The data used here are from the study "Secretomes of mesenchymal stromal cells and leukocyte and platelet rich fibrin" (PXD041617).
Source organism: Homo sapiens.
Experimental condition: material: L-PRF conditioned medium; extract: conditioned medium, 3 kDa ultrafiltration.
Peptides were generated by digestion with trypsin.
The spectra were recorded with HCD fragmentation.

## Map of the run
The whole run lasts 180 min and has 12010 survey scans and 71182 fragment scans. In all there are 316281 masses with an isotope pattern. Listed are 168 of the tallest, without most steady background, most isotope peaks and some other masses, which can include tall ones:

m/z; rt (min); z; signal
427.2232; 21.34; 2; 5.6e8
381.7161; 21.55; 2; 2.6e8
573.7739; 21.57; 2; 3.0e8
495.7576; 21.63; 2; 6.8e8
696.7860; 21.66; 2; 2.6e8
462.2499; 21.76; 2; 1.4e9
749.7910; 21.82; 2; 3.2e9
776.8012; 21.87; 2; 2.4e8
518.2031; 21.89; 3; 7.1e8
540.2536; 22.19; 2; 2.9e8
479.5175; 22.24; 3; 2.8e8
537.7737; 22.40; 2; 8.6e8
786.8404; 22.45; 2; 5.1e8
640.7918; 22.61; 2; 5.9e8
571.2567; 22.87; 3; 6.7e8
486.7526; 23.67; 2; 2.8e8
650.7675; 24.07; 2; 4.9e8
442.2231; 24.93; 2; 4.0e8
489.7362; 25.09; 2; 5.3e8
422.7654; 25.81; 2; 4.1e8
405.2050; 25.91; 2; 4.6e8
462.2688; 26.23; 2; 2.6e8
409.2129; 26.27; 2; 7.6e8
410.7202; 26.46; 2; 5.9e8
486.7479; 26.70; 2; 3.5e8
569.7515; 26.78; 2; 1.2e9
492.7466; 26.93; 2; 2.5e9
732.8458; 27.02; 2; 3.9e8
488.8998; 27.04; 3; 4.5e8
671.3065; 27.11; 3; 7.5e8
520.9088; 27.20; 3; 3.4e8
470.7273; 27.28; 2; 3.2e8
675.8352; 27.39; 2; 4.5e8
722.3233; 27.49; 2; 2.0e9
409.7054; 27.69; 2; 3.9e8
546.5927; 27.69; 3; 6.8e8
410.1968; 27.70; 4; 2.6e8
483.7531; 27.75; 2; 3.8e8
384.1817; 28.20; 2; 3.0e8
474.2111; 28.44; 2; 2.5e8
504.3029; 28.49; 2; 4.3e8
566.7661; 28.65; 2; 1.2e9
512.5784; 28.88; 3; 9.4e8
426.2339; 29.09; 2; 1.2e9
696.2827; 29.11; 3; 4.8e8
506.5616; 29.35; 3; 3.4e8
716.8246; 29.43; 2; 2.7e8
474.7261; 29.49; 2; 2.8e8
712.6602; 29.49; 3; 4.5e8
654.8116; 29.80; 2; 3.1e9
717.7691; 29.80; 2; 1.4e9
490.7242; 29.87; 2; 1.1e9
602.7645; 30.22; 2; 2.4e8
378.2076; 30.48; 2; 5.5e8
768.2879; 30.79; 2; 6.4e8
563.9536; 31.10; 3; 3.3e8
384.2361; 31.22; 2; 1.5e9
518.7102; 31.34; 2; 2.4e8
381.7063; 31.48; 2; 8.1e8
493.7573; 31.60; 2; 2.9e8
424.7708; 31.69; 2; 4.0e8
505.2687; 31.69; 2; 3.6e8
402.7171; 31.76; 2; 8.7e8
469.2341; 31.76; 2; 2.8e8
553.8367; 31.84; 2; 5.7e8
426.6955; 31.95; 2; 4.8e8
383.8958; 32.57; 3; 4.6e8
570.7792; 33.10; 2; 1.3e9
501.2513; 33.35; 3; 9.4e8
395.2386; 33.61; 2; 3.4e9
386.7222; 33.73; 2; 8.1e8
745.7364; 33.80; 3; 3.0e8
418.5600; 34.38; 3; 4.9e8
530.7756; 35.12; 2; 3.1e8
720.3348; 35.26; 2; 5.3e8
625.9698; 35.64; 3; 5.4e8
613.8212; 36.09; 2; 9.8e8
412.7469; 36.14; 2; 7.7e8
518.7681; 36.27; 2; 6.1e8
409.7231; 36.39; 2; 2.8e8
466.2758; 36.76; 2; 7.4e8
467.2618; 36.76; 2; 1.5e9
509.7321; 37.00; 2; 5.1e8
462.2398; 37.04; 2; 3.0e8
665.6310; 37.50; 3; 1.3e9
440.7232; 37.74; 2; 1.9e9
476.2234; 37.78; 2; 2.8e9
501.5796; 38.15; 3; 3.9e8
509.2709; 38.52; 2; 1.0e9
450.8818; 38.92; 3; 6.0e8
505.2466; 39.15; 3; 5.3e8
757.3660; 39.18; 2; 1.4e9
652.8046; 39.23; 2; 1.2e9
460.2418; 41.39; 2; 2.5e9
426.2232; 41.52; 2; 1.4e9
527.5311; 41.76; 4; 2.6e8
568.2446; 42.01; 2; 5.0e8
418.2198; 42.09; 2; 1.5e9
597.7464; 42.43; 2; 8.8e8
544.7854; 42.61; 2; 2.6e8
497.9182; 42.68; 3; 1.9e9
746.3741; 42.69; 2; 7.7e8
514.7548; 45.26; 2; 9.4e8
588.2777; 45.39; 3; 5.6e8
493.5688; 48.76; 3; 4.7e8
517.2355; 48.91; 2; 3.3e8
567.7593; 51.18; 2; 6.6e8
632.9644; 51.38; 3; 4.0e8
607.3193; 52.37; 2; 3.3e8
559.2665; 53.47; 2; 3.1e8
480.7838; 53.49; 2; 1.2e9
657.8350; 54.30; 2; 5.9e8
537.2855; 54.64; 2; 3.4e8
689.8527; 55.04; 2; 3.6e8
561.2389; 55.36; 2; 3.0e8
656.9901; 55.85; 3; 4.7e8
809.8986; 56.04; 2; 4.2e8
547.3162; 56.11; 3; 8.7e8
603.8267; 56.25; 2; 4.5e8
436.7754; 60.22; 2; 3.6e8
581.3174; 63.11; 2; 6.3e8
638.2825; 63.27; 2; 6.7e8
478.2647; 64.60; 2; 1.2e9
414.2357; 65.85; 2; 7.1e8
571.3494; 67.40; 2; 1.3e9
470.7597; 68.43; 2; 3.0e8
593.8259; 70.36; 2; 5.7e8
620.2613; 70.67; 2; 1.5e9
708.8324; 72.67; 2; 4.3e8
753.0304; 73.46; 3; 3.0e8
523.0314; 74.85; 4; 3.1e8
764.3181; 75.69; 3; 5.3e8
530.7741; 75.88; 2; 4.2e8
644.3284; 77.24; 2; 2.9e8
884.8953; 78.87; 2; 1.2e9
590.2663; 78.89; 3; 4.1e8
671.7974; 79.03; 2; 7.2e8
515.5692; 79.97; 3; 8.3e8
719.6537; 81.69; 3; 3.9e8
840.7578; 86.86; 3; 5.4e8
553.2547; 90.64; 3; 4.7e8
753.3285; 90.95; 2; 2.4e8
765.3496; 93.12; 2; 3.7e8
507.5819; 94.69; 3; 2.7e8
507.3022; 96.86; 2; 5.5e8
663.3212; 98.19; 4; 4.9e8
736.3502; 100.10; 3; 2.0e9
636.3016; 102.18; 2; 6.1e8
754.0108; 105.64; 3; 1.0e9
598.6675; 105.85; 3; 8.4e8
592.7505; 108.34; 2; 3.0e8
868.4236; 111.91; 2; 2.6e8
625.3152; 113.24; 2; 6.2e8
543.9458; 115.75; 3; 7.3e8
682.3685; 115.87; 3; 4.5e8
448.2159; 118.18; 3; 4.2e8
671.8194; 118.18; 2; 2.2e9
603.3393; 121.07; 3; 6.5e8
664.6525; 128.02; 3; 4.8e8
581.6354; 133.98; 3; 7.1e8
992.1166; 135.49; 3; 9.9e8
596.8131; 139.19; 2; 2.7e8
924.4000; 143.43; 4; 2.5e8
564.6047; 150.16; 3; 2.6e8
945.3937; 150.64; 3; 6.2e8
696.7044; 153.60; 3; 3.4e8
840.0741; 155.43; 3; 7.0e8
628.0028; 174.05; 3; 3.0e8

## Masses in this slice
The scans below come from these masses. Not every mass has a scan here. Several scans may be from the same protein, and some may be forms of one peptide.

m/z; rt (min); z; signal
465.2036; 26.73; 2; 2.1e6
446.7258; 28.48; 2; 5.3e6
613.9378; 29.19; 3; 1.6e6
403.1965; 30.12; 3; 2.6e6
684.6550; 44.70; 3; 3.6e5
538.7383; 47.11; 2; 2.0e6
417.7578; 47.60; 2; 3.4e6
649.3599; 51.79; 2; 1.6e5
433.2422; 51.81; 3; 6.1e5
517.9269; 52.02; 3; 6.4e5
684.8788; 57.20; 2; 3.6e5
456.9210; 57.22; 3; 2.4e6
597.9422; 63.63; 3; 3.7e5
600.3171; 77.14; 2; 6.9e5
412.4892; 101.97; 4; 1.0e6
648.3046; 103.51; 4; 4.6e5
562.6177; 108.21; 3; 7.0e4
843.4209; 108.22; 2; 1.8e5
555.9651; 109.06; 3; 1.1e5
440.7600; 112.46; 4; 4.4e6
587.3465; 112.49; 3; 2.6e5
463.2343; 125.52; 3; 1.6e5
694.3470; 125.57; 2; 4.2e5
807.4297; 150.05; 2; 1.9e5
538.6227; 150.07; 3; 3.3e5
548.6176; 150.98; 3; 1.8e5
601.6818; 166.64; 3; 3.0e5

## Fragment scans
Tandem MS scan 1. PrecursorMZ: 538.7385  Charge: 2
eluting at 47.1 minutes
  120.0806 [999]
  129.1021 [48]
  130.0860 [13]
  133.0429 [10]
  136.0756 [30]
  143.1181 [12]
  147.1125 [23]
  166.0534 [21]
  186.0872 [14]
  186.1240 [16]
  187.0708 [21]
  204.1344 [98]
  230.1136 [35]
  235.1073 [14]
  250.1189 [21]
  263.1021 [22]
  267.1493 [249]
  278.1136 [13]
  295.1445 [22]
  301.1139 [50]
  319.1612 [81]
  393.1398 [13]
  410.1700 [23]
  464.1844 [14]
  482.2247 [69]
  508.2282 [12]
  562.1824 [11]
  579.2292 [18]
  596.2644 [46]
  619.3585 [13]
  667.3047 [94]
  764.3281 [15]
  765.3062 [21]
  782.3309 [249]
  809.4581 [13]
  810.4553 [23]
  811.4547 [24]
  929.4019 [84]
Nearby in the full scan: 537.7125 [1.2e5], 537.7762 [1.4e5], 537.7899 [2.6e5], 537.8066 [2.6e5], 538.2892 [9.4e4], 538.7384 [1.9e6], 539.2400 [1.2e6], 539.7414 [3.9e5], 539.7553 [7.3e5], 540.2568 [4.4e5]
Ions assigned:
120.0806: imm(F)
129.1021: y1-H2O
130.0860: y1-NH3
136.0756: imm(Y)
147.1125: y1
186.0872: internal AN
186.1240: y2-H2O
187.0708: internal DA
204.1344: y2
235.1073: internal FD-CO
250.1189: internal NY-CO
263.1021: internal FD
267.1493: a2
278.1136: internal NY
295.1445: b2
301.1139: internal DAN
319.1612: y3
393.1398: internal NYD
410.1700: b3
482.2247: y4
596.2644: y5
667.3047: y6
764.3281: y7-H2O
765.3062: y7-NH3
782.3309: y7
929.4019: y8
Candidate: FFDANYDGK (confidence 99%)
Source protein: Microtubule-associated protein RP/EB family member 1 (MAPRE1, Q15691) (or a close relative)

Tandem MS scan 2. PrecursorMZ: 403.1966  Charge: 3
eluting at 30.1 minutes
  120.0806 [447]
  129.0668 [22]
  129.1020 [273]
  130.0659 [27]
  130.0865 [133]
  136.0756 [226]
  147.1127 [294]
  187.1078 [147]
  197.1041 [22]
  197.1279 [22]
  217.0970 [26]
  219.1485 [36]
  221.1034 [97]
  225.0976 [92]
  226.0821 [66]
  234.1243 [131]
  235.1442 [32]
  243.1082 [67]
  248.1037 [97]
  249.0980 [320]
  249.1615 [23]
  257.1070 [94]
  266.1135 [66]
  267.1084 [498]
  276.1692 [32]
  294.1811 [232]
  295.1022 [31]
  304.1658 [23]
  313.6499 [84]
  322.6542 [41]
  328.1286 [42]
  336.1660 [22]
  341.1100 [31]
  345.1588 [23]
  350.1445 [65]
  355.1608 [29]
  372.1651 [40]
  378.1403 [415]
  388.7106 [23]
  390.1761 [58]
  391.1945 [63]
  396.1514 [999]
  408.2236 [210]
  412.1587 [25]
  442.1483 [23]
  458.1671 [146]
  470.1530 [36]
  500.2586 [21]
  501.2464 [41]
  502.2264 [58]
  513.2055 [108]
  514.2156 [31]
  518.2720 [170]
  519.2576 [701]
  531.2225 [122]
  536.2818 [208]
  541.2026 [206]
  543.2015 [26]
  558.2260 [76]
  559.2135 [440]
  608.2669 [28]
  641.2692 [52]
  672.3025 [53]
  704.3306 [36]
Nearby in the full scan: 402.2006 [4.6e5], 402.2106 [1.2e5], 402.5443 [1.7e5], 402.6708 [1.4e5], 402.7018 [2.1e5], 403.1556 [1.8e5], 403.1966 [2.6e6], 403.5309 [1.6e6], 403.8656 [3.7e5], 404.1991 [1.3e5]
Ions assigned:
120.0806: imm(F)
129.1020: y1-H2O
130.0865: y1-NH3
136.0756: imm(Y)
147.1127: y1
243.1082: internal QN
249.0980: b2-H2O
267.1084: b2
276.1692: y2-H2O
294.1811: y2
378.1403: b3-H2O
390.1761: internal QNF
391.1945: y3-NH3
396.1514: b3
408.2236: y3
518.2720: y4-H2O
519.2576: y4-NH3
531.2225: a4
536.2818: y4
541.2026: b4-H2O
559.2135: b4
672.3025: b5
Candidate: EHEYIQNFK (confidence 99%)
Source protein: Microtubule-associated protein RP/EB family member 1 (MAPRE1, Q15691)

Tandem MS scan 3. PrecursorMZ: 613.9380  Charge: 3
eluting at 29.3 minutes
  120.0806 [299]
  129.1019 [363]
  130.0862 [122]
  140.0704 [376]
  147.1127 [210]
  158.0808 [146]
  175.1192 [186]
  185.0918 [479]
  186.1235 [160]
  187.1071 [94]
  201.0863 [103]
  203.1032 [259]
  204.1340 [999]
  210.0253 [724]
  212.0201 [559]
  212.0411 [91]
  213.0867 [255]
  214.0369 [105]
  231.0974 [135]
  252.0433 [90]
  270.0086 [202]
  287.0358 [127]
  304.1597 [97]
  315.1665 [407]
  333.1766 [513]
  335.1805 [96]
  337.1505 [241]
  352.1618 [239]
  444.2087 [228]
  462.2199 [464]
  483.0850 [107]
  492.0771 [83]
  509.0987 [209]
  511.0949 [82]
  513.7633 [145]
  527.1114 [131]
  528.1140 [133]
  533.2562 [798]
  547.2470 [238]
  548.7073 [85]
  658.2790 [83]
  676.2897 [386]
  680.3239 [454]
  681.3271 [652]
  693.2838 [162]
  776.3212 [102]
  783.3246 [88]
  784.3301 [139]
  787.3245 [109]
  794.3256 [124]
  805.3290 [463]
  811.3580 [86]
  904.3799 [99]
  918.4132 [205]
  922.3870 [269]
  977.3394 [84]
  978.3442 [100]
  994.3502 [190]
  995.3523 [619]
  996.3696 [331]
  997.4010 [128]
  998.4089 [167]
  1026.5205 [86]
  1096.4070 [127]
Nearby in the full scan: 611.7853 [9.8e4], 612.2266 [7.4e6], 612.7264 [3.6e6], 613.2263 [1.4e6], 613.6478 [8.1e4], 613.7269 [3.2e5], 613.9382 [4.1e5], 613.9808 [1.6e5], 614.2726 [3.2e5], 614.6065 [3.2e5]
Ions assigned:
175.1192: y1
187.1071: a2
304.1597: y2
352.1618: b3
547.2470: y4
658.2790: y5-H2O
676.2897: y5
693.2838: b6
776.3212: b7-H2O
787.3245: y6-H2O
794.3256: b7
805.3290: y6
904.3799: b8-H2O
918.4132: y7
922.3870: b8
Candidate: DVHPEDTQLEENEER (confidence 99%)
Source protein: Beta-parvin (PARVB, Q9HBI1)

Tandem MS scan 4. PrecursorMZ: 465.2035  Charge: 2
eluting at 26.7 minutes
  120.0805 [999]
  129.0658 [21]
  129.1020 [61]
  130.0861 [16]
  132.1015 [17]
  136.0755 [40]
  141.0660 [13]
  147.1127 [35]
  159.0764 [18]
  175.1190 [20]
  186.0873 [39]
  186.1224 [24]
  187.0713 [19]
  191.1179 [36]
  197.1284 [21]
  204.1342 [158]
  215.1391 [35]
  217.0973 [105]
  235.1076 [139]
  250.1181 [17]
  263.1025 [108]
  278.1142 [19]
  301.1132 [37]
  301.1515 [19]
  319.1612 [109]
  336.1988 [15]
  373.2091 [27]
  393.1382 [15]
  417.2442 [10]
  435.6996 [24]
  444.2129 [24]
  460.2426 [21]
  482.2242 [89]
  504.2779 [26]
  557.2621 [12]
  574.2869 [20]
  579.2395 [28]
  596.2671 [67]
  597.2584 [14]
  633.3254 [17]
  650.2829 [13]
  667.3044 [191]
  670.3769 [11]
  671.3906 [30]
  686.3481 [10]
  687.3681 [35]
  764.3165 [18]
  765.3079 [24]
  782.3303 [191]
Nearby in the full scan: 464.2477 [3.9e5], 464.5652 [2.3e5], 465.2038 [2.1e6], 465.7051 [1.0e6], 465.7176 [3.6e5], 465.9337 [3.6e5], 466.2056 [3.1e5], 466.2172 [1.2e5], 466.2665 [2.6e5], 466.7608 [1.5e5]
Relative to scan 1, the neutral mass is about 147.07 Da lighter. Shared peaks include scan 1's y1, y2, y3, y4, y5, y6 and y7. Moved by the same mass: that scan's b3 to 263.1025 (b2 here).
Ions assigned:
120.0805: imm(F)
129.1020: y1-H2O
130.0861: y1-NH3
136.0755: imm(Y)
147.1127: y1
159.0764: internal DA-CO
186.0873: internal AN
186.1224: y2-H2O
187.0713: internal DA
204.1342: y2
235.1076: a2
250.1181: internal NY-CO
263.1025: b2
278.1142: internal NY
301.1132: internal DAN
301.1515: y3-H2O
319.1612: y3
393.1382: internal NYD
482.2242: y4
579.2395: y5-NH3
596.2671: y5
650.2829: y6-NH3
667.3044: y6
764.3165: y7-H2O
765.3079: y7-NH3
782.3303: y7
Candidate: FDANYDGK (confidence 99%)
Source protein: Microtubule-associated protein RP/EB family member 1 (MAPRE1, Q15691) (or a close relative)

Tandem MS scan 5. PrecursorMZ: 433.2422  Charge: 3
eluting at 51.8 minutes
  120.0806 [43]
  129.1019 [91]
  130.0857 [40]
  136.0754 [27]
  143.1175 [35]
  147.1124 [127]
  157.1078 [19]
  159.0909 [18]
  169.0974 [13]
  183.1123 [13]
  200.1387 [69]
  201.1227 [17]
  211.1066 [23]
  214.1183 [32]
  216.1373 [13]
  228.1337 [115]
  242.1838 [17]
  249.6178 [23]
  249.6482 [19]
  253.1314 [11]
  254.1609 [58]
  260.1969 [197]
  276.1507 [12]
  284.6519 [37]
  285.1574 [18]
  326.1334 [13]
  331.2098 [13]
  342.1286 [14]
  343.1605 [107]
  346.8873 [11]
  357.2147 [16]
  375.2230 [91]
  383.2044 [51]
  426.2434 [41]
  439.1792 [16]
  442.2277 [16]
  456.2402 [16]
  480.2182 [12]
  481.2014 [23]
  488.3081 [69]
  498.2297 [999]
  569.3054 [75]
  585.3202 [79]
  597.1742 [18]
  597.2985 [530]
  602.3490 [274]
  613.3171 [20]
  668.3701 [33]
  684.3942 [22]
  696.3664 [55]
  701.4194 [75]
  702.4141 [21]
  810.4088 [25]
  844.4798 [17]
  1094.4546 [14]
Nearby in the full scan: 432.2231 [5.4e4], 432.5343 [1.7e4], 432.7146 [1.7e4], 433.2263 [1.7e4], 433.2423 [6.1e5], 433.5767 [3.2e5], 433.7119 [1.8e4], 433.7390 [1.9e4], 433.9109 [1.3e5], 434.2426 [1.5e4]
Ions assigned:
129.1019: y1-H2O
130.0857: y1-NH3
147.1124: y1
200.1387: internal NL-CO
214.1183: internal VN
228.1337: internal NL
242.1838: y2-H2O
249.6178: b4++
254.1609: b2
260.1969: y2
342.1286: internal PED
343.1605: internal NLD
357.2147: y3-H2O
375.2230: y3
383.2044: b3
442.2277: internal VNLD
480.2182: b4-H2O
481.2014: b4-NH3
488.3081: y4
498.2297: b4
569.3054: a5
585.3202: y5-NH3
597.2985: b5
602.3490: y5
668.3701: a6
684.3942: y6-NH3
696.3664: b6
701.4194: y6
810.4088: b7
Candidate: RPEDVVNLDLK (confidence 99%)
Source protein: Beta-parvin (PARVB, Q9HBI1)

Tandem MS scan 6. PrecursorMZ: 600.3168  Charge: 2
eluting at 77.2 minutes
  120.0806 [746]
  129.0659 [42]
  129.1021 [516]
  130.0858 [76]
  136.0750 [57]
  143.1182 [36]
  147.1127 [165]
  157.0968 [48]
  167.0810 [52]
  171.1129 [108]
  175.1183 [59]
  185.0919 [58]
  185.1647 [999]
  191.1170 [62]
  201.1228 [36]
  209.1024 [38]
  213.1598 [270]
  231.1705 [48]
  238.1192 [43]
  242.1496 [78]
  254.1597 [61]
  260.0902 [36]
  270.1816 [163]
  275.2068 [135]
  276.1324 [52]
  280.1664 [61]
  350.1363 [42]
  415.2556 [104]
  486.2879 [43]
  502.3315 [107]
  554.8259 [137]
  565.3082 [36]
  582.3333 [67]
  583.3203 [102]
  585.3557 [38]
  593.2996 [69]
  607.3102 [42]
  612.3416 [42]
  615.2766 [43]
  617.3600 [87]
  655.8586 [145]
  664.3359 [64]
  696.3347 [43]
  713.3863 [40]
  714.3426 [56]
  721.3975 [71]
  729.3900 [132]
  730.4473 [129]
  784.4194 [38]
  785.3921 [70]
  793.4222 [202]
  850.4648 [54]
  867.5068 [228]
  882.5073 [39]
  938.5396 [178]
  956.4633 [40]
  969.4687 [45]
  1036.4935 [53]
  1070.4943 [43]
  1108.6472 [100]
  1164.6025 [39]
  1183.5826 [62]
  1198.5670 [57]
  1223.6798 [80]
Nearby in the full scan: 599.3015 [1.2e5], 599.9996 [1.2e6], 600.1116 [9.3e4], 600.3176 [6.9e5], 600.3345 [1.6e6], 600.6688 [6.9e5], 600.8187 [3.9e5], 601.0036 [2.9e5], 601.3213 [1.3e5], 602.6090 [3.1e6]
Ions assigned:
213.1598: y2-H2O
231.1705: y2
415.2556: y4
486.2879: y5
585.3557: y6
615.2766: b6
696.3347: b7-H2O
714.3426: b7
785.3921: b8
969.4687: b10
Candidate: QGQETAVAPSLV (confidence 55%)
Source protein: Microtubule-associated protein RP/EB family member 1 (MAPRE1, Q15691), if the peptide is right

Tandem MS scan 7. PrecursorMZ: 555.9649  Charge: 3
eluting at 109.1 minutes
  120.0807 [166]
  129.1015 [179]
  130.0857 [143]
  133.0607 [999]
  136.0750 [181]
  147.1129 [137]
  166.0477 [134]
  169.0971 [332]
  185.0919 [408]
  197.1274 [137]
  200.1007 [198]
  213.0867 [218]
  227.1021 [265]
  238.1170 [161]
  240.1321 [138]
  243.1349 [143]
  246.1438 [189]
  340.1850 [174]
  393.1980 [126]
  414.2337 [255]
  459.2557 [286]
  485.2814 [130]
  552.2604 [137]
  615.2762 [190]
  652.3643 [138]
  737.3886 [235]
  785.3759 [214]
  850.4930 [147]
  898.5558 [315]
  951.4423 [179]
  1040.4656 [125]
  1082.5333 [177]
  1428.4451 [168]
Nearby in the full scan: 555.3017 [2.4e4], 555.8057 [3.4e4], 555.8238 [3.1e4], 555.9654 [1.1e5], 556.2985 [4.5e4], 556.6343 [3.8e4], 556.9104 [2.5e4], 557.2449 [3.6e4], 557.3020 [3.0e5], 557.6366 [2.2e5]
Ions assigned:
133.0607: y1
240.1321: internal APA
246.1438: y2
414.2337: y4
615.2762: b6
785.3759: b8
951.4423: b10-H2O
1082.5333: b11
Candidate: QGQETAVAPSLVAPALN (confidence 90%)
Source protein: Microtubule-associated protein RP/EB family member 1 (MAPRE1, Q15691)

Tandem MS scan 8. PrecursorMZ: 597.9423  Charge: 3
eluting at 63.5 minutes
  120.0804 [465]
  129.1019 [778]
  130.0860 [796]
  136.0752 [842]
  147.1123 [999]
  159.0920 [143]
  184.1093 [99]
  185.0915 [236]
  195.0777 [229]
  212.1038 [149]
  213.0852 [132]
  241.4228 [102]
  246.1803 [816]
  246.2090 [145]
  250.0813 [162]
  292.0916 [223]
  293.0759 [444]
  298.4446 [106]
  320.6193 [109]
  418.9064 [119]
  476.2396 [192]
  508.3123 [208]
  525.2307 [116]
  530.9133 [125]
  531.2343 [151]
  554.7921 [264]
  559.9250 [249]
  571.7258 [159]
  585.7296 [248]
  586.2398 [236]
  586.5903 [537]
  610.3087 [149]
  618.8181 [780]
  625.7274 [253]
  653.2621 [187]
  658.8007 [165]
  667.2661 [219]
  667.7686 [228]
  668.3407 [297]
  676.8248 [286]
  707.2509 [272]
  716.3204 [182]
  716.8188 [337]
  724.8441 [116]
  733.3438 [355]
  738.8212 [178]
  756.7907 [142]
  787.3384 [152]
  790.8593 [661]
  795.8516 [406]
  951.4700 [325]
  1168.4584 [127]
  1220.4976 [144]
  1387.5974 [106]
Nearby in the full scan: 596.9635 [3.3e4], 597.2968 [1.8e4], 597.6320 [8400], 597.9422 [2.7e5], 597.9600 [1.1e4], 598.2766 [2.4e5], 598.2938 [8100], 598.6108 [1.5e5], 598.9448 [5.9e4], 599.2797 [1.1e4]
Ions assigned:
129.1019: y1-H2O
130.0860: y1-NH3
136.0752: imm(Y)
147.1123: y1
159.0920: imm(W)
184.1093: a2
185.0915: internal PD-CO
195.0777: b2-NH3
212.1038: b2
213.0852: internal PD
246.1803: y2
476.2396: y7++
508.3123: y4
559.9250: y13+++
618.8181: y9++
668.3407: y5
733.3438: y11++
790.8593: y12++
951.4700: y7
Candidate: NPDNDERPWC[+57.0215]YVVK (confidence 99%)
Source protein: Hepatocyte growth factor activator serine protease (HGFAC, Q04756)

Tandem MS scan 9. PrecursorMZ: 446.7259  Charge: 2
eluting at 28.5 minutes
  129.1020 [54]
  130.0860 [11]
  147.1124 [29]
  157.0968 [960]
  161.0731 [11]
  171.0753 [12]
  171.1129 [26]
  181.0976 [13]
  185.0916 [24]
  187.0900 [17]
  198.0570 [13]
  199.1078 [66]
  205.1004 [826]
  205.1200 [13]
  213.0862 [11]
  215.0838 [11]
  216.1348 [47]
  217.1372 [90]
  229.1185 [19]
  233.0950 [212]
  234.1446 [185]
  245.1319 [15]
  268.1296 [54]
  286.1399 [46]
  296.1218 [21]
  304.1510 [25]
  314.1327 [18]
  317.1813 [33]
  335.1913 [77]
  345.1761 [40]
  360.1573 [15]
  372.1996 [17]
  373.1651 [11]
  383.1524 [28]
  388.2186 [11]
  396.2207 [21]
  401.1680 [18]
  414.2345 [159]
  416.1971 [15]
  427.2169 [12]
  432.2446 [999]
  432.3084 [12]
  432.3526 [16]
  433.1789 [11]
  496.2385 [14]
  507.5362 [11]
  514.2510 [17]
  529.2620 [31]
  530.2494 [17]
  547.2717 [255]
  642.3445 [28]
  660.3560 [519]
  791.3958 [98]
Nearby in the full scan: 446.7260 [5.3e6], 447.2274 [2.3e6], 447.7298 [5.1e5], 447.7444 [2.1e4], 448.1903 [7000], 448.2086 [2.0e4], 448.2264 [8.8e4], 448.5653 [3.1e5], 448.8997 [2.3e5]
Ions assigned:
129.1020: y1-H2O
130.0860: y1-NH3
147.1124: y1
171.1129: internal PT-CO
181.0976: internal PT-H2O
185.0916: internal DP-CO
199.1078: internal PT
205.1004: a2
213.0862: internal DP
215.0838: b2-H2O
216.1348: y2-H2O
217.1372: internal MI-CO
229.1185: internal ID
233.0950: b2
234.1446: y2
245.1319: internal MI
268.1296: internal PTS-H2O
286.1399: internal PTS
296.1218: internal DPT-H2O
314.1327: internal DPT
317.1813: y3-H2O
335.1913: y3
360.1573: internal MID
401.1680: internal DPTS
414.2345: y4-H2O
427.2169: internal IDPT
432.2446: y4
529.2620: y5-H2O
530.2494: y5-NH3
547.2717: y5
642.3445: y6-H2O
660.3560: y6
791.3958: y7
Candidate: TMIDPTSK (confidence 99%)
Source protein: Beta-parvin (PARVB, Q9HBI1)

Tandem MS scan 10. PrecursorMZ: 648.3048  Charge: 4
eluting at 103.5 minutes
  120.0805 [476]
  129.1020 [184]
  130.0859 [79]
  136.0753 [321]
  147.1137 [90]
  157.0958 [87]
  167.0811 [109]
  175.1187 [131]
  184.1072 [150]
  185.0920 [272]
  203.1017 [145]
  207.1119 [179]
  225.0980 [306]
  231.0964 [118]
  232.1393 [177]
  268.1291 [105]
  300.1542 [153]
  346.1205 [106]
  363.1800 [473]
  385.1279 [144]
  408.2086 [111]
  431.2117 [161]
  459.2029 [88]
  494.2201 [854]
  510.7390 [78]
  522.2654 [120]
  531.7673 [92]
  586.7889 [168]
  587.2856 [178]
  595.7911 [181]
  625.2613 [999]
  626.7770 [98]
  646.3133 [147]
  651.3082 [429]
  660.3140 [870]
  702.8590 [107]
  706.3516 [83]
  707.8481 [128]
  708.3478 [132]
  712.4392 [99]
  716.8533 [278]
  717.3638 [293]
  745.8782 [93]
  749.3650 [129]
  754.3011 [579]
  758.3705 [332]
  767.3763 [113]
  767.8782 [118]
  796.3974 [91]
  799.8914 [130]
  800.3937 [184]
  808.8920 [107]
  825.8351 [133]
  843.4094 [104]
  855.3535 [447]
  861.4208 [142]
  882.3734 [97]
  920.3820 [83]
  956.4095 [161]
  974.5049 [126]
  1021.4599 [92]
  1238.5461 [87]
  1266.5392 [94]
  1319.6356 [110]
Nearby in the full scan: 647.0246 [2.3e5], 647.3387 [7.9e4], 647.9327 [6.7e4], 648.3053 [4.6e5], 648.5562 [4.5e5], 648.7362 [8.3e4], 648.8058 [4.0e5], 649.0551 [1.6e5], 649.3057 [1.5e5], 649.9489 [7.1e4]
Ions assigned:
175.1187: y1
185.0920: internal TT-H2O
203.1017: internal TT
225.0980: internal HS
231.0964: internal TE
232.1393: y2
300.1542: b3
363.1800: y3
431.2117: b8++
494.2201: y4
522.2654: b10-H2O++
586.7889: b11-H2O++
587.2856: b11-H2O++ isotope
595.7911: b11++
625.2613: y5
651.3082: b12-H2O++
660.3140: b12++
706.3516: b7-H2O
707.8481: b13-H2O++
708.3478: b13-H2O++ isotope
716.8533: b13++
754.3011: y6
758.3705: b14-H2O++
767.3763: b14++
767.8782: b14++ isotope
808.8920: b15-H2O++
843.4094: b8-H2O
855.3535: y7
861.4208: b8
956.4095: y8
974.5049: b9
1319.6356: b12
Candidate: EGLLHSSHISEELTTTTEMMMGR (confidence 99%)
Source protein: Beta-parvin (PARVB, Q9HBI1)

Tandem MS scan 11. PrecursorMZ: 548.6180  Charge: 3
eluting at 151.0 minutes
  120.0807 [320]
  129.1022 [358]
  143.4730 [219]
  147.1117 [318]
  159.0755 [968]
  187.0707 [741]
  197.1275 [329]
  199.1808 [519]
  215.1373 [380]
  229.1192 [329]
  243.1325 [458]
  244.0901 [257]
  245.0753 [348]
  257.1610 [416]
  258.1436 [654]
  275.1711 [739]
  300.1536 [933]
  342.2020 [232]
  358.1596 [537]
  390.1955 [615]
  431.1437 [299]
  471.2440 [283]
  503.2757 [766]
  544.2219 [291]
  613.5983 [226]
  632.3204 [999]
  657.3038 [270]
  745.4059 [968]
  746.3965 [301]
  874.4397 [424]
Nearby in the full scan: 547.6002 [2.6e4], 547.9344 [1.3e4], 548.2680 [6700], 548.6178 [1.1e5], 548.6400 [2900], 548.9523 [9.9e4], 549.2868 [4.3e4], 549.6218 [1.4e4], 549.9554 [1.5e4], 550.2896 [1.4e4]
Ions assigned:
129.1022: y1-H2O
147.1117: y1
159.0755: a2
187.0707: b2
215.1373: internal EL-CO
243.1325: internal EL
244.0901: internal DQ
245.0753: internal DE
257.1610: y2-H2O
258.1436: y2-NH3
275.1711: y2
300.1536: b3
342.2020: internal LID
358.1596: internal IDE
390.1955: y3
471.2440: internal LIDE
503.2757: y4
632.3204: y5
657.3038: b6
745.4059: y6
874.4397: y7
Candidate: DALIDELELELDQK (confidence 99%)
Source protein: Isoform Beta of cGMP-dependent protein kinase 1 (PRKG1, Q13976-2)

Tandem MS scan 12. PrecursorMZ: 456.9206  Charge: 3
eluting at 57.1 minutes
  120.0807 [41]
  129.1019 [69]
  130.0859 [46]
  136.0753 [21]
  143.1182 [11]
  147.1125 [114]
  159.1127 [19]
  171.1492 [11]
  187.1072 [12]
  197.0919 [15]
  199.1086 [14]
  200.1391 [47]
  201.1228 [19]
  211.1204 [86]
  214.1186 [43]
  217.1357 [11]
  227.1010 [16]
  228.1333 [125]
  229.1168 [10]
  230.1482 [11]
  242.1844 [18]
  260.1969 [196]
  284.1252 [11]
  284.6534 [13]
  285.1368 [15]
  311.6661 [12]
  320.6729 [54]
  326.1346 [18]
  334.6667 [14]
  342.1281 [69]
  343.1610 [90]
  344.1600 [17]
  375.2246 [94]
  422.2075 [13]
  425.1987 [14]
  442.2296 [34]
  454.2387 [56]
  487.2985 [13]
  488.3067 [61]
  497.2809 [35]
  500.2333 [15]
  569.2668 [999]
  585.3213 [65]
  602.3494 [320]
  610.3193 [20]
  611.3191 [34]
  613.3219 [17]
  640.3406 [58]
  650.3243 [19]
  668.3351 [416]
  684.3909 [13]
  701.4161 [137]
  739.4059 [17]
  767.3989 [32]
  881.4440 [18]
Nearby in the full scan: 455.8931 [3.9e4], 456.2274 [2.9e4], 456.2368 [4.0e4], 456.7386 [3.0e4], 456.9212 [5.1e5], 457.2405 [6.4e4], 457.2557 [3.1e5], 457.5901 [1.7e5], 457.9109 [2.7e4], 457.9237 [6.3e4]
Compared with scan 5, this peptide measures about 71.04 Da heavier. Recurring here: that scan's y1, y2, y3, y4, y5 and y6. Shifted by that mass, divided by the ion's charge: scan 5's b3 to 454.2387 (b4 here), b4 to 569.2668 (b5 here), b4++ to 285.1368 (b5++ here), b5 to 668.3351 (b6 here), b6 to 767.3989 (b7 here).
Ions assigned:
129.1019: y1-H2O
130.0859: y1-NH3
147.1125: y1
199.1086: internal PE-CO
200.1391: internal NL-CO
201.1228: internal LD-CO
211.1204: b2-NH3
214.1186: internal VN
227.1010: internal PE
228.1333: internal NL
229.1168: internal LD
242.1844: y2-H2O
260.1969: y2
285.1368: b5++
334.6667: b6++
342.1281: internal PED
343.1610: internal NLD
375.2246: y3
442.2296: internal VNLD
454.2387: b4
488.3067: y4
569.2668: b5
585.3213: y5-NH3
602.3494: y5
640.3406: a6
650.3243: b6-H2O
668.3351: b6
684.3909: y6-NH3
701.4161: y6
739.4059: a7
767.3989: b7
881.4440: b8
Candidate: ARPEDVVNLDLK (confidence 99%)
Source protein: Beta-parvin (PARVB, Q9HBI1)

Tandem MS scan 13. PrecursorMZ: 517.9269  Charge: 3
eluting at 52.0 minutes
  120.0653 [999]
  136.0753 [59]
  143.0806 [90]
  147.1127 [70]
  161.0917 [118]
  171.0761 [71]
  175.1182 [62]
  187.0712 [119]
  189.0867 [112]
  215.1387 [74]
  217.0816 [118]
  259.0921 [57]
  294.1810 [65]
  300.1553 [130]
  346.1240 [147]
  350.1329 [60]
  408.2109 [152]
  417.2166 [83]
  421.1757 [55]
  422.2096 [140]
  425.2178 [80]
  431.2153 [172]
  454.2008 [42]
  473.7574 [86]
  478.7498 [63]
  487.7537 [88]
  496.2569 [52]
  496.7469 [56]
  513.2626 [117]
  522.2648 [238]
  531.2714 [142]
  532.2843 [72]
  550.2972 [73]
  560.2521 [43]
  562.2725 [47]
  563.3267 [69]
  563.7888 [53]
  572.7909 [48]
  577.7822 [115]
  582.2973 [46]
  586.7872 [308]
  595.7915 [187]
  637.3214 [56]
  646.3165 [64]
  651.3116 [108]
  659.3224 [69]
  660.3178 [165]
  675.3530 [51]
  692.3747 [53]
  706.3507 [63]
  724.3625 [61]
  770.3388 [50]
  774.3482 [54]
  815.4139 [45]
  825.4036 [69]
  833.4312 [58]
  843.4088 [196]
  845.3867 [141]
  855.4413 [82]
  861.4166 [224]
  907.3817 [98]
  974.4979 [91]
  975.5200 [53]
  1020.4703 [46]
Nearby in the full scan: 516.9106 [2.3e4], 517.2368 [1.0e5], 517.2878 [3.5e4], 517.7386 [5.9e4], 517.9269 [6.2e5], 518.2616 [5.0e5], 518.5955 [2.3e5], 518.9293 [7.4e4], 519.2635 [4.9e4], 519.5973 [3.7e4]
Relative to scan 10, this peptide measures about 1038.43 Da lighter. Shared peaks include that scan's b3, b8, b8++, b9, b11++ and b12++.
Ions assigned:
120.0653: y1
187.0712: b2
189.0867: internal SE-CO
215.1387: y2-H2O
217.0816: internal SE
259.0921: internal EE
300.1553: b3
346.1240: internal SEE
422.2096: b8-H2O++
431.2153: b8++
478.7498: b9-H2O++
487.7537: b9++
522.2648: b10-H2O++
531.2714: b10++
532.2843: b5-H2O
550.2972: b5
560.2521: y5-H2O
586.7872: b11-H2O++
595.7915: b11++
637.3214: b6
651.3116: b12-H2O++
660.3178: b12++
706.3507: b7-H2O
724.3625: b7
843.4088: b8-H2O
861.4166: b8
974.4979: b9
Candidate: EGLLHSSHISEELT (confidence 99%)
Source protein: Beta-parvin (PARVB, Q9HBI1)

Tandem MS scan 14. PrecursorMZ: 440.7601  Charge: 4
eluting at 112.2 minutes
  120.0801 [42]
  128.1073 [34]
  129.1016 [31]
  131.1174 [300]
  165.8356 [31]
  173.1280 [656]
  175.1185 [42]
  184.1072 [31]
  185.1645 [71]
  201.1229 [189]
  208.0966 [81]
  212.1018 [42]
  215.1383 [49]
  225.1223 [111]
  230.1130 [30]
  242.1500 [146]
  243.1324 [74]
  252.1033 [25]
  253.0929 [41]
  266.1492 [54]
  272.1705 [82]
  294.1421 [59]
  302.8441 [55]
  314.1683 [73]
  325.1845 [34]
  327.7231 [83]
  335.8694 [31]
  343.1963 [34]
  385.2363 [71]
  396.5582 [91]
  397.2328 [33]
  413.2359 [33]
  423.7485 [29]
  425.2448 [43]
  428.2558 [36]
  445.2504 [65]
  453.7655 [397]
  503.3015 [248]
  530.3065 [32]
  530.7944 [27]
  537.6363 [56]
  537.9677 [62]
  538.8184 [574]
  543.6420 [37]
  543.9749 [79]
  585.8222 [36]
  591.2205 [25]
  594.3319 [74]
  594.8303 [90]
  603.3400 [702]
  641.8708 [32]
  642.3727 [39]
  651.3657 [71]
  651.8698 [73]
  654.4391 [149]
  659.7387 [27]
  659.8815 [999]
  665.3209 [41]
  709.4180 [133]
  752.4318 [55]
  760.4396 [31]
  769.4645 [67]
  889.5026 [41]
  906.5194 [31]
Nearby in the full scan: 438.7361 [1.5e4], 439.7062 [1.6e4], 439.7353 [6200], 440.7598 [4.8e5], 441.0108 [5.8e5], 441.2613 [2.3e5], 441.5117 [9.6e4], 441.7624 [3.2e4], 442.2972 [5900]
Ions assigned:
173.1280: internal TV-CO
175.1185: y1
201.1229: internal TV
212.1018: internal QT-H2O
215.1383: internal LE-CO
225.1223: b2-NH3
230.1130: internal QT
242.1500: b2
243.1324: internal LE
253.0929: internal HD
272.1705: y2
302.8441: y7+++
314.1683: internal LEA
325.1845: b3-H2O
327.7231: y5++
335.8694: y8+++
343.1963: b3
385.2363: y6++
413.2359: internal VLEA
445.2504: y7-NH3++
453.7655: y7++
503.3015: y8++
530.3065: y9-NH3++
538.8184: y9++
594.3319: y10-H2O++
594.8303: y10-NH3++
603.3400: y10++
651.3657: y11-NH3++
651.8698: y11-NH3++ isotope
654.4391: y5
659.8815: y11++
709.4180: y12++
752.4318: y6-NH3
769.4645: y6
889.5026: y7-NH3
906.5194: y7
Candidate: LQTVLEAVHDLLRPR (confidence 99%)
Source protein: Beta-parvin (PARVB, Q9HBI1)

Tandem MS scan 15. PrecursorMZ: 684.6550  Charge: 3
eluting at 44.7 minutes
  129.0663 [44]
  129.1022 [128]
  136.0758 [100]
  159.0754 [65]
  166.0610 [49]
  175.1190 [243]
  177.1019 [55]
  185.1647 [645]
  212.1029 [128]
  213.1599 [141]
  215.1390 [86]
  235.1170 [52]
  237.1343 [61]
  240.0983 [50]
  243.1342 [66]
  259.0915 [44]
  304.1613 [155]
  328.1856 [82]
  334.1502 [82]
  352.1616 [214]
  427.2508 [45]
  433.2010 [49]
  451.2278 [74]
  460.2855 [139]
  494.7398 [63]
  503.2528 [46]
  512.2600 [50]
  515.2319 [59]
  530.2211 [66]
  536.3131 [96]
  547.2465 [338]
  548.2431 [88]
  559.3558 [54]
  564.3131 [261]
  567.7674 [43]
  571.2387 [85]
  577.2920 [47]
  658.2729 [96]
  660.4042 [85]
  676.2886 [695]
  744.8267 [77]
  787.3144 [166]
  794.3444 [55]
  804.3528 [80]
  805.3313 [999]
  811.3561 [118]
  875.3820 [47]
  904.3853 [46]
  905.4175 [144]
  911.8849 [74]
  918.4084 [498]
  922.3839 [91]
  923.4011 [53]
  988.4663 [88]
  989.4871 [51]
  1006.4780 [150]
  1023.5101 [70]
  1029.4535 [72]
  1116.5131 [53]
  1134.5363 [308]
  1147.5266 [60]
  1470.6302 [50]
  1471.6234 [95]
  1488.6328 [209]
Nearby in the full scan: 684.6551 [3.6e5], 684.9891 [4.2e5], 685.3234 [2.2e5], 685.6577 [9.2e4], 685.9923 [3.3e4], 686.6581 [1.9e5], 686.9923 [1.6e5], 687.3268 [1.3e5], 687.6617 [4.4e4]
Relative to scan 3, the neutral mass is about 212.15 Da heavier. Shared peaks include that scan's y1, y2, y4, y5, y6 and y7. Shifted by that mass: that scan's b3 to 564.3131 (b5 here), b7 to 1006.4780 (b9 here), b8 to 1134.5363 (b10 here).
Ions assigned:
175.1190: y1
185.1647: a2
213.1599: b2
215.1390: internal LE-CO
235.1170: internal HP
237.1343: internal VH
243.1342: internal LE
259.0915: internal EE
304.1613: y2
328.1856: b3
352.1616: internal DVH
427.2508: b4
433.2010: y3
451.2278: internal VDVH
494.7398: b9-H2O++
515.2319: y8-NH3++
530.2211: y4-NH3
547.2465: y4
564.3131: b5
567.7674: b10++
571.2387: internal PEDTQ
658.2729: y5-H2O
676.2886: y5
744.8267: y12++
787.3144: y6-H2O
804.3528: y13-H2O++
805.3313: y6
911.8849: y15-NH3++
918.4084: y7
988.4663: b9-H2O
1006.4780: b9
1029.4535: y8-NH3
1116.5131: b10-H2O
1134.5363: b10
1147.5266: y9
1470.6302: y12-H2O
1471.6234: y12-NH3
1488.6328: y12
Candidate: LVDVHPEDTQLEENEER (confidence 99%)
Source protein: Beta-parvin (PARVB, Q9HBI1)

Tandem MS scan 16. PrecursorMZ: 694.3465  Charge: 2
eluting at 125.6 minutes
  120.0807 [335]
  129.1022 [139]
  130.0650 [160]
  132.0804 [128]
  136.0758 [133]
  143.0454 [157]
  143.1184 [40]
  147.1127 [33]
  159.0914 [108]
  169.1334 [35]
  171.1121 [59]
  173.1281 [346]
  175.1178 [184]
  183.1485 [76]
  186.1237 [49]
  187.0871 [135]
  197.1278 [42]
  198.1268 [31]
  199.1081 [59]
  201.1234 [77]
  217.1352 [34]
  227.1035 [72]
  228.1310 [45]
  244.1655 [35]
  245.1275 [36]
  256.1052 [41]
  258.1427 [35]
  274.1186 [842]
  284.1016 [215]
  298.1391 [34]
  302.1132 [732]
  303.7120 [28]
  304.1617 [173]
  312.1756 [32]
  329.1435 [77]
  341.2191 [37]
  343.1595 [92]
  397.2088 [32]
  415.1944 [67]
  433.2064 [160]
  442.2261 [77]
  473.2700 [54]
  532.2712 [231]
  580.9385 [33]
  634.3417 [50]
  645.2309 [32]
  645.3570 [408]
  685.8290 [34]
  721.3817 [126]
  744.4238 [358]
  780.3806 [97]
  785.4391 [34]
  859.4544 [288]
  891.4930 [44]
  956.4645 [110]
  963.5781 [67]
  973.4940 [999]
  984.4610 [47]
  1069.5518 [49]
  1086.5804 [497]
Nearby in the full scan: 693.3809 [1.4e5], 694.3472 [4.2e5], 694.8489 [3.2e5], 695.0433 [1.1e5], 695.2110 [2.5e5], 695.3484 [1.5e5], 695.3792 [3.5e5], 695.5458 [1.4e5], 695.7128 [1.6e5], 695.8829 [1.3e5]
Ions assigned:
159.0914: imm(W)
175.1178: y1
274.1186: a2
284.1016: b2-H2O
302.1132: b2
304.1617: y2
329.1435: internal NDV
343.1595: internal IND
415.1944: b3
433.2064: y3
442.2261: internal INDV
532.2712: y4
645.3570: y5
685.8290: precursor-NH3++
744.4238: y6
859.4544: y7
956.4645: y8-NH3
973.4940: y8
1069.5518: y9-NH3
1086.5804: y9
Candidate: DWINDVLVEER (confidence 99%)
Source protein: Beta-parvin (PARVB, Q9HBI1)

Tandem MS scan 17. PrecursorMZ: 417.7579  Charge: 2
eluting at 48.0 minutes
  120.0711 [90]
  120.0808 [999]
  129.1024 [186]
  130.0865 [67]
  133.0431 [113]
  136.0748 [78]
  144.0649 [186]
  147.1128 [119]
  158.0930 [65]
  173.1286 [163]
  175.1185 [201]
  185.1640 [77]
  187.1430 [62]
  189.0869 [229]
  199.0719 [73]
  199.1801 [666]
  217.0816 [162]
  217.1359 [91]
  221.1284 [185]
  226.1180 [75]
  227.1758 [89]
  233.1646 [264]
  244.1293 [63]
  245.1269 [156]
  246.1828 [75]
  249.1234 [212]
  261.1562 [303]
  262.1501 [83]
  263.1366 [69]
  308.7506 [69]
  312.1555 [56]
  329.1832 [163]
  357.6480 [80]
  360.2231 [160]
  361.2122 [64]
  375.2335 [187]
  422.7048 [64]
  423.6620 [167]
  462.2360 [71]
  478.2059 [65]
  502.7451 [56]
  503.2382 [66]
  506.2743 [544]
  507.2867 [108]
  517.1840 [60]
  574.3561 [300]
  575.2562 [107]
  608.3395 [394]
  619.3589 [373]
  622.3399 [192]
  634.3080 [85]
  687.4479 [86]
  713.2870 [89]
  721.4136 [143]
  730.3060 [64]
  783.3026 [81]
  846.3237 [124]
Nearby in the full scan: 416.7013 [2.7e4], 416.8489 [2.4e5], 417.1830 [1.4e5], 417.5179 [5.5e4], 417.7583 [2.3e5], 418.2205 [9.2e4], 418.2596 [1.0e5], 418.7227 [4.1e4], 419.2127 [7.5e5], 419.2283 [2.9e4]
Ions assigned:
120.0808: imm(F)
129.1024: y1-H2O
130.0865: y1-NH3
147.1128: y1
199.1801: a2
227.1758: b2
244.1293: y2-NH3
261.1562: y2
360.2231: y3
361.2122: y6++
462.2360: internal TFVN
507.2867: y4
574.3561: b5
608.3395: y5
721.4136: y6
Candidate: LITFVNK (confidence 99%)
Source protein: Beta-parvin (PARVB, Q9HBI1) (or a close relative)

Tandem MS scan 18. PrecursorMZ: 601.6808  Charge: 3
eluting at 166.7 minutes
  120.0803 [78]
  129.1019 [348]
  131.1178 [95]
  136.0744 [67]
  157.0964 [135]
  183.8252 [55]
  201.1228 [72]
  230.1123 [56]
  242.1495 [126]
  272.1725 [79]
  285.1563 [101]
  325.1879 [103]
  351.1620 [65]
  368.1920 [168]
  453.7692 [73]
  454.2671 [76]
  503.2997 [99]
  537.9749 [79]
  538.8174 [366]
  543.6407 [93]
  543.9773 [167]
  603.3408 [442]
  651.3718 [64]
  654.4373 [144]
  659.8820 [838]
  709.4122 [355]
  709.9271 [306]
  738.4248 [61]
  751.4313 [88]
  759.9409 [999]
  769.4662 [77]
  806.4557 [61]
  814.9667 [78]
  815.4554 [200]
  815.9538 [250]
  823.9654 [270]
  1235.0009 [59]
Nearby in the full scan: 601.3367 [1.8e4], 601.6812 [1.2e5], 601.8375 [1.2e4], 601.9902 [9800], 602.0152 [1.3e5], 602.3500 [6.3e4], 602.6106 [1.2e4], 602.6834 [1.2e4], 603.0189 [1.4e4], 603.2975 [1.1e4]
Compared with scan 14, this peptide measures about 43.01 Da heavier. Shared peaks include that scan's y5, y6, y7++, y8++, y9++, y10++, y11++ and y12++. Moved by the same mass: that scan's b2 to 285.1563.
Ions assigned:
129.1019: a1
157.0964: b1
201.1228: internal TV
230.1123: internal QT
272.1725: y2
285.1563: b2
368.1920: b3-H2O
453.7692: y7++
454.2671: y7++ isotope
503.2997: y8++
538.8174: y9++
603.3408: y10++
651.3718: y11-NH3++
654.4373: y5
659.8820: y11++
709.4122: y12++
751.4313: y13-NH3++
759.9409: y13++
769.4662: y6
806.4557: b14-NH3++
814.9667: b14++
815.4554: y14-NH3++
815.9538: y14-NH3++ isotope
823.9654: y14++
Candidate: [+43.0058]-LQTVLEAVHDLLRPR (confidence 90%)
Source protein: Beta-parvin (PARVB, Q9HBI1)

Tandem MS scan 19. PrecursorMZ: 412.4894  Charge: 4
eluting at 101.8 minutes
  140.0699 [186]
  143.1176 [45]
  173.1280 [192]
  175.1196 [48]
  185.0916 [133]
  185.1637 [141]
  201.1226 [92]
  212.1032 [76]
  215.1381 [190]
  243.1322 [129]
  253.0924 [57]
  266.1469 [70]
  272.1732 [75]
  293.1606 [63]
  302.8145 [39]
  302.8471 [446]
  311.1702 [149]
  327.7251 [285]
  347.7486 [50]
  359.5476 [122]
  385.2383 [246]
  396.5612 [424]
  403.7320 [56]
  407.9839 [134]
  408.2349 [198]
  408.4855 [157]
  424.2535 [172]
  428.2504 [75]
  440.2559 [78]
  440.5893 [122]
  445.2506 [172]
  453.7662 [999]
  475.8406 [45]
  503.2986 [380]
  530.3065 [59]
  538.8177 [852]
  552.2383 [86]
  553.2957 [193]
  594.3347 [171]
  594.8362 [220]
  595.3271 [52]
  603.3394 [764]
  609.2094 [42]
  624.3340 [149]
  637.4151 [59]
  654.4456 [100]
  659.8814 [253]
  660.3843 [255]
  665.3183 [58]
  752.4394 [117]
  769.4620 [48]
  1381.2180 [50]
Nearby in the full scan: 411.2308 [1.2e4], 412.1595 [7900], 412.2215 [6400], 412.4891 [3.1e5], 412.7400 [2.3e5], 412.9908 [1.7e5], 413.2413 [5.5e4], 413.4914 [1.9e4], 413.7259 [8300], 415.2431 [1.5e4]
Against scan 14, the neutral mass is about 113.08 Da lighter. Recurring here: that scan's y6, y6++, y7++, y7+++, y8++, y9++, y10++ and y11++.
Ions assigned:
173.1280: internal TV-CO
175.1196: y1
201.1226: internal TV
212.1032: b2-H2O
215.1381: internal LE-CO
243.1322: internal LE
253.0924: internal HD
272.1732: y2
302.8471: y7+++
311.1702: b3-H2O
327.7251: y5++
359.5476: y9+++
385.2383: y6++
407.9839: precursor-H2O++++
408.2349: precursor-NH3++++
408.4855: precursor-NH3++++ isotope
424.2535: b4-H2O
440.2559: y11+++
440.5893: y11+++ isotope
445.2506: y7-NH3++
453.7662: y7++
503.2986: y8++
530.3065: y9-NH3++
538.8177: y9++
553.2957: b5-H2O
594.3347: y10-H2O++
594.8362: y10-NH3++
603.3394: y10++
624.3340: b6-H2O
637.4151: y5-NH3
654.4456: y5
659.8814: y11++
660.3843: y11++ isotope
752.4394: y6-NH3
769.4620: y6
Candidate: QTVLEAVHDLLRPR (confidence 99%)
Source protein: Beta-parvin (PARVB, Q9HBI1)

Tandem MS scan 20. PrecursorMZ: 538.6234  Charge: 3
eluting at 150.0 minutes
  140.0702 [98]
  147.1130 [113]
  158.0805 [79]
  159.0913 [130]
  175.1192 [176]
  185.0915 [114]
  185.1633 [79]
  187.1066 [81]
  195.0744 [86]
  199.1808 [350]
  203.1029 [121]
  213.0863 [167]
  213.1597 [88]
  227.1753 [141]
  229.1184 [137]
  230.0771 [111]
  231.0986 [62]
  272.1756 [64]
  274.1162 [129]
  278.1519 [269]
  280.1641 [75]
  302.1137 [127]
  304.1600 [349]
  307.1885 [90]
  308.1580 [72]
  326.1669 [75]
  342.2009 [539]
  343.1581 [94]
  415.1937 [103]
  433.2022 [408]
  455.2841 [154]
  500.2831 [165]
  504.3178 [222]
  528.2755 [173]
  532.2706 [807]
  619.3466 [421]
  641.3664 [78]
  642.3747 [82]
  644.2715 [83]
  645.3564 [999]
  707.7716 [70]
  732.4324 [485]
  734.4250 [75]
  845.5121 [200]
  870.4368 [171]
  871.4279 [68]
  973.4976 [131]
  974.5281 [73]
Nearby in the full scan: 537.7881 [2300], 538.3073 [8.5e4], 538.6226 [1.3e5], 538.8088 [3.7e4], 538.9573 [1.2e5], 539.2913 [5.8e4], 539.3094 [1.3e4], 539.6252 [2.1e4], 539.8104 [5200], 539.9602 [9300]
Compared with scan 16, the neutral mass is about 226.17 Da heavier. Recurring here: that scan's y1, y2, y3, y4, y5 and y8. Shifted by that mass: that scan's b2 to 528.2755 (b4 here), b3 to 641.3664 (b5 here).
Ions assigned:
159.0913: imm(W)
175.1192: y1
185.1633: internal VL-CO
199.1808: a2
213.1597: internal VL
227.1753: b2
229.1184: internal LD
230.0771: internal ND
274.1162: internal DW-CO
302.1137: internal DW
304.1600: y2
342.2009: b3
343.1581: internal IND
415.1937: y3-H2O
433.2022: y3
500.2831: a4
528.2755: b4
532.2706: y4
641.3664: b5
645.3564: y5
870.4368: b7
973.4976: y8
Candidate: LLDWINDVLVEER (confidence 99%)
Source protein: Beta-parvin (PARVB, Q9HBI1)

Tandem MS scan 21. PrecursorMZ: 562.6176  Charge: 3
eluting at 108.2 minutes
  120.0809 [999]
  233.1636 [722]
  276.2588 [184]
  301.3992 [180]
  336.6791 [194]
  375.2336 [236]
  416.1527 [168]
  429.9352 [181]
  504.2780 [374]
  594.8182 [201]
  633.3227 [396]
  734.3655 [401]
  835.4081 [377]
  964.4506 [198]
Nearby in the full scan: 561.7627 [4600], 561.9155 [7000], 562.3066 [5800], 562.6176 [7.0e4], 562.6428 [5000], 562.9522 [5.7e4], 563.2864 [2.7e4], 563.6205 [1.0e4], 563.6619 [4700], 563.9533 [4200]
Ions assigned:
120.0809: imm(F)
233.1636: a2
375.2336: y3
504.2780: y4
633.3227: y5
734.3655: y6
835.4081: y7
964.4506: y8
Candidate: FIGGLSFETTEESLR (confidence 90%)
Source protein: Heterogeneous nuclear ribonucleoproteins A2/B1 (HNRNPA2B1, P22626)

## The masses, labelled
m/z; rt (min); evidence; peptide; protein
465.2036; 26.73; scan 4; FDANYDGK; MAPRE1 (or a close relative)
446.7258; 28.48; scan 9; TMIDPTSK; PARVB
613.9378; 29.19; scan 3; DVHPEDTQLEENEER; PARVB
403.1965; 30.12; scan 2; EHEYIQNFK; MAPRE1
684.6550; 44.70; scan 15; LVDVHPEDTQLEENEER; PARVB
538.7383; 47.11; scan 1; FFDANYDGK; MAPRE1 (or a close relative)
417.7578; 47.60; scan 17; LITFVNK; PARVB (or a close relative)
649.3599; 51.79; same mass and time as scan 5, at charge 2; RPEDVVNLDLK; PARVB
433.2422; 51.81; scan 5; RPEDVVNLDLK; PARVB
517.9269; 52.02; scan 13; EGLLHSSHISEELT; PARVB
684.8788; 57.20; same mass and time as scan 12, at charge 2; ARPEDVVNLDLK; PARVB
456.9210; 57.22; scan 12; ARPEDVVNLDLK; PARVB
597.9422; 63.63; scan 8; NPDNDERPWC[+57.0215]YVVK; HGFAC
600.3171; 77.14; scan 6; QGQETAVAPSLV (uncertain); MAPRE1, if the peptide is right
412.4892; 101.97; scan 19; QTVLEAVHDLLRPR; PARVB
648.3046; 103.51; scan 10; EGLLHSSHISEELTTTTEMMMGR; PARVB
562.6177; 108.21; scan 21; FIGGLSFETTEESLR; HNRNPA2B1
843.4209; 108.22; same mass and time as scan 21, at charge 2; FIGGLSFETTEESLR; HNRNPA2B1
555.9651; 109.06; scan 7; QGQETAVAPSLVAPALN; MAPRE1
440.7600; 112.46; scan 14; LQTVLEAVHDLLRPR; PARVB
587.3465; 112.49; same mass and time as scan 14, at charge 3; LQTVLEAVHDLLRPR; PARVB
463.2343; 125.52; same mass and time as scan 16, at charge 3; DWINDVLVEER; PARVB
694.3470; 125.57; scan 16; DWINDVLVEER; PARVB
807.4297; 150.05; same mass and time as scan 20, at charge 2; LLDWINDVLVEER; PARVB
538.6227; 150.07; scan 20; LLDWINDVLVEER; PARVB
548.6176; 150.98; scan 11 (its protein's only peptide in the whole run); DALIDELELELDQK; PRKG1 (rests on one peptide)
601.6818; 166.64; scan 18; [+43.0058]-LQTVLEAVHDLLRPR; PARVB

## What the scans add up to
- Scans 1, 2, 4 and 7: 4 peptides of Microtubule-associated protein RP/EB family member 1 (MAPRE1, Q15691). These scans cover residues 68-76, 114-122 and 131-147 of its 268 residues. 2 of the peptides could also come from a close relative. Scan 6 may belong here too.
- Scans 3, 5, 9, 10, 12, 13, 14, 15, 16, 17, 18, 19 and 20: 12 peptides of Beta-parvin (PARVB, Q9HBI1). These scans cover residues 57-81, 93-105, 149-163, 214-236, 260-266 and 336-347 of its 364 residues. 1 of the peptides could also come from a close relative.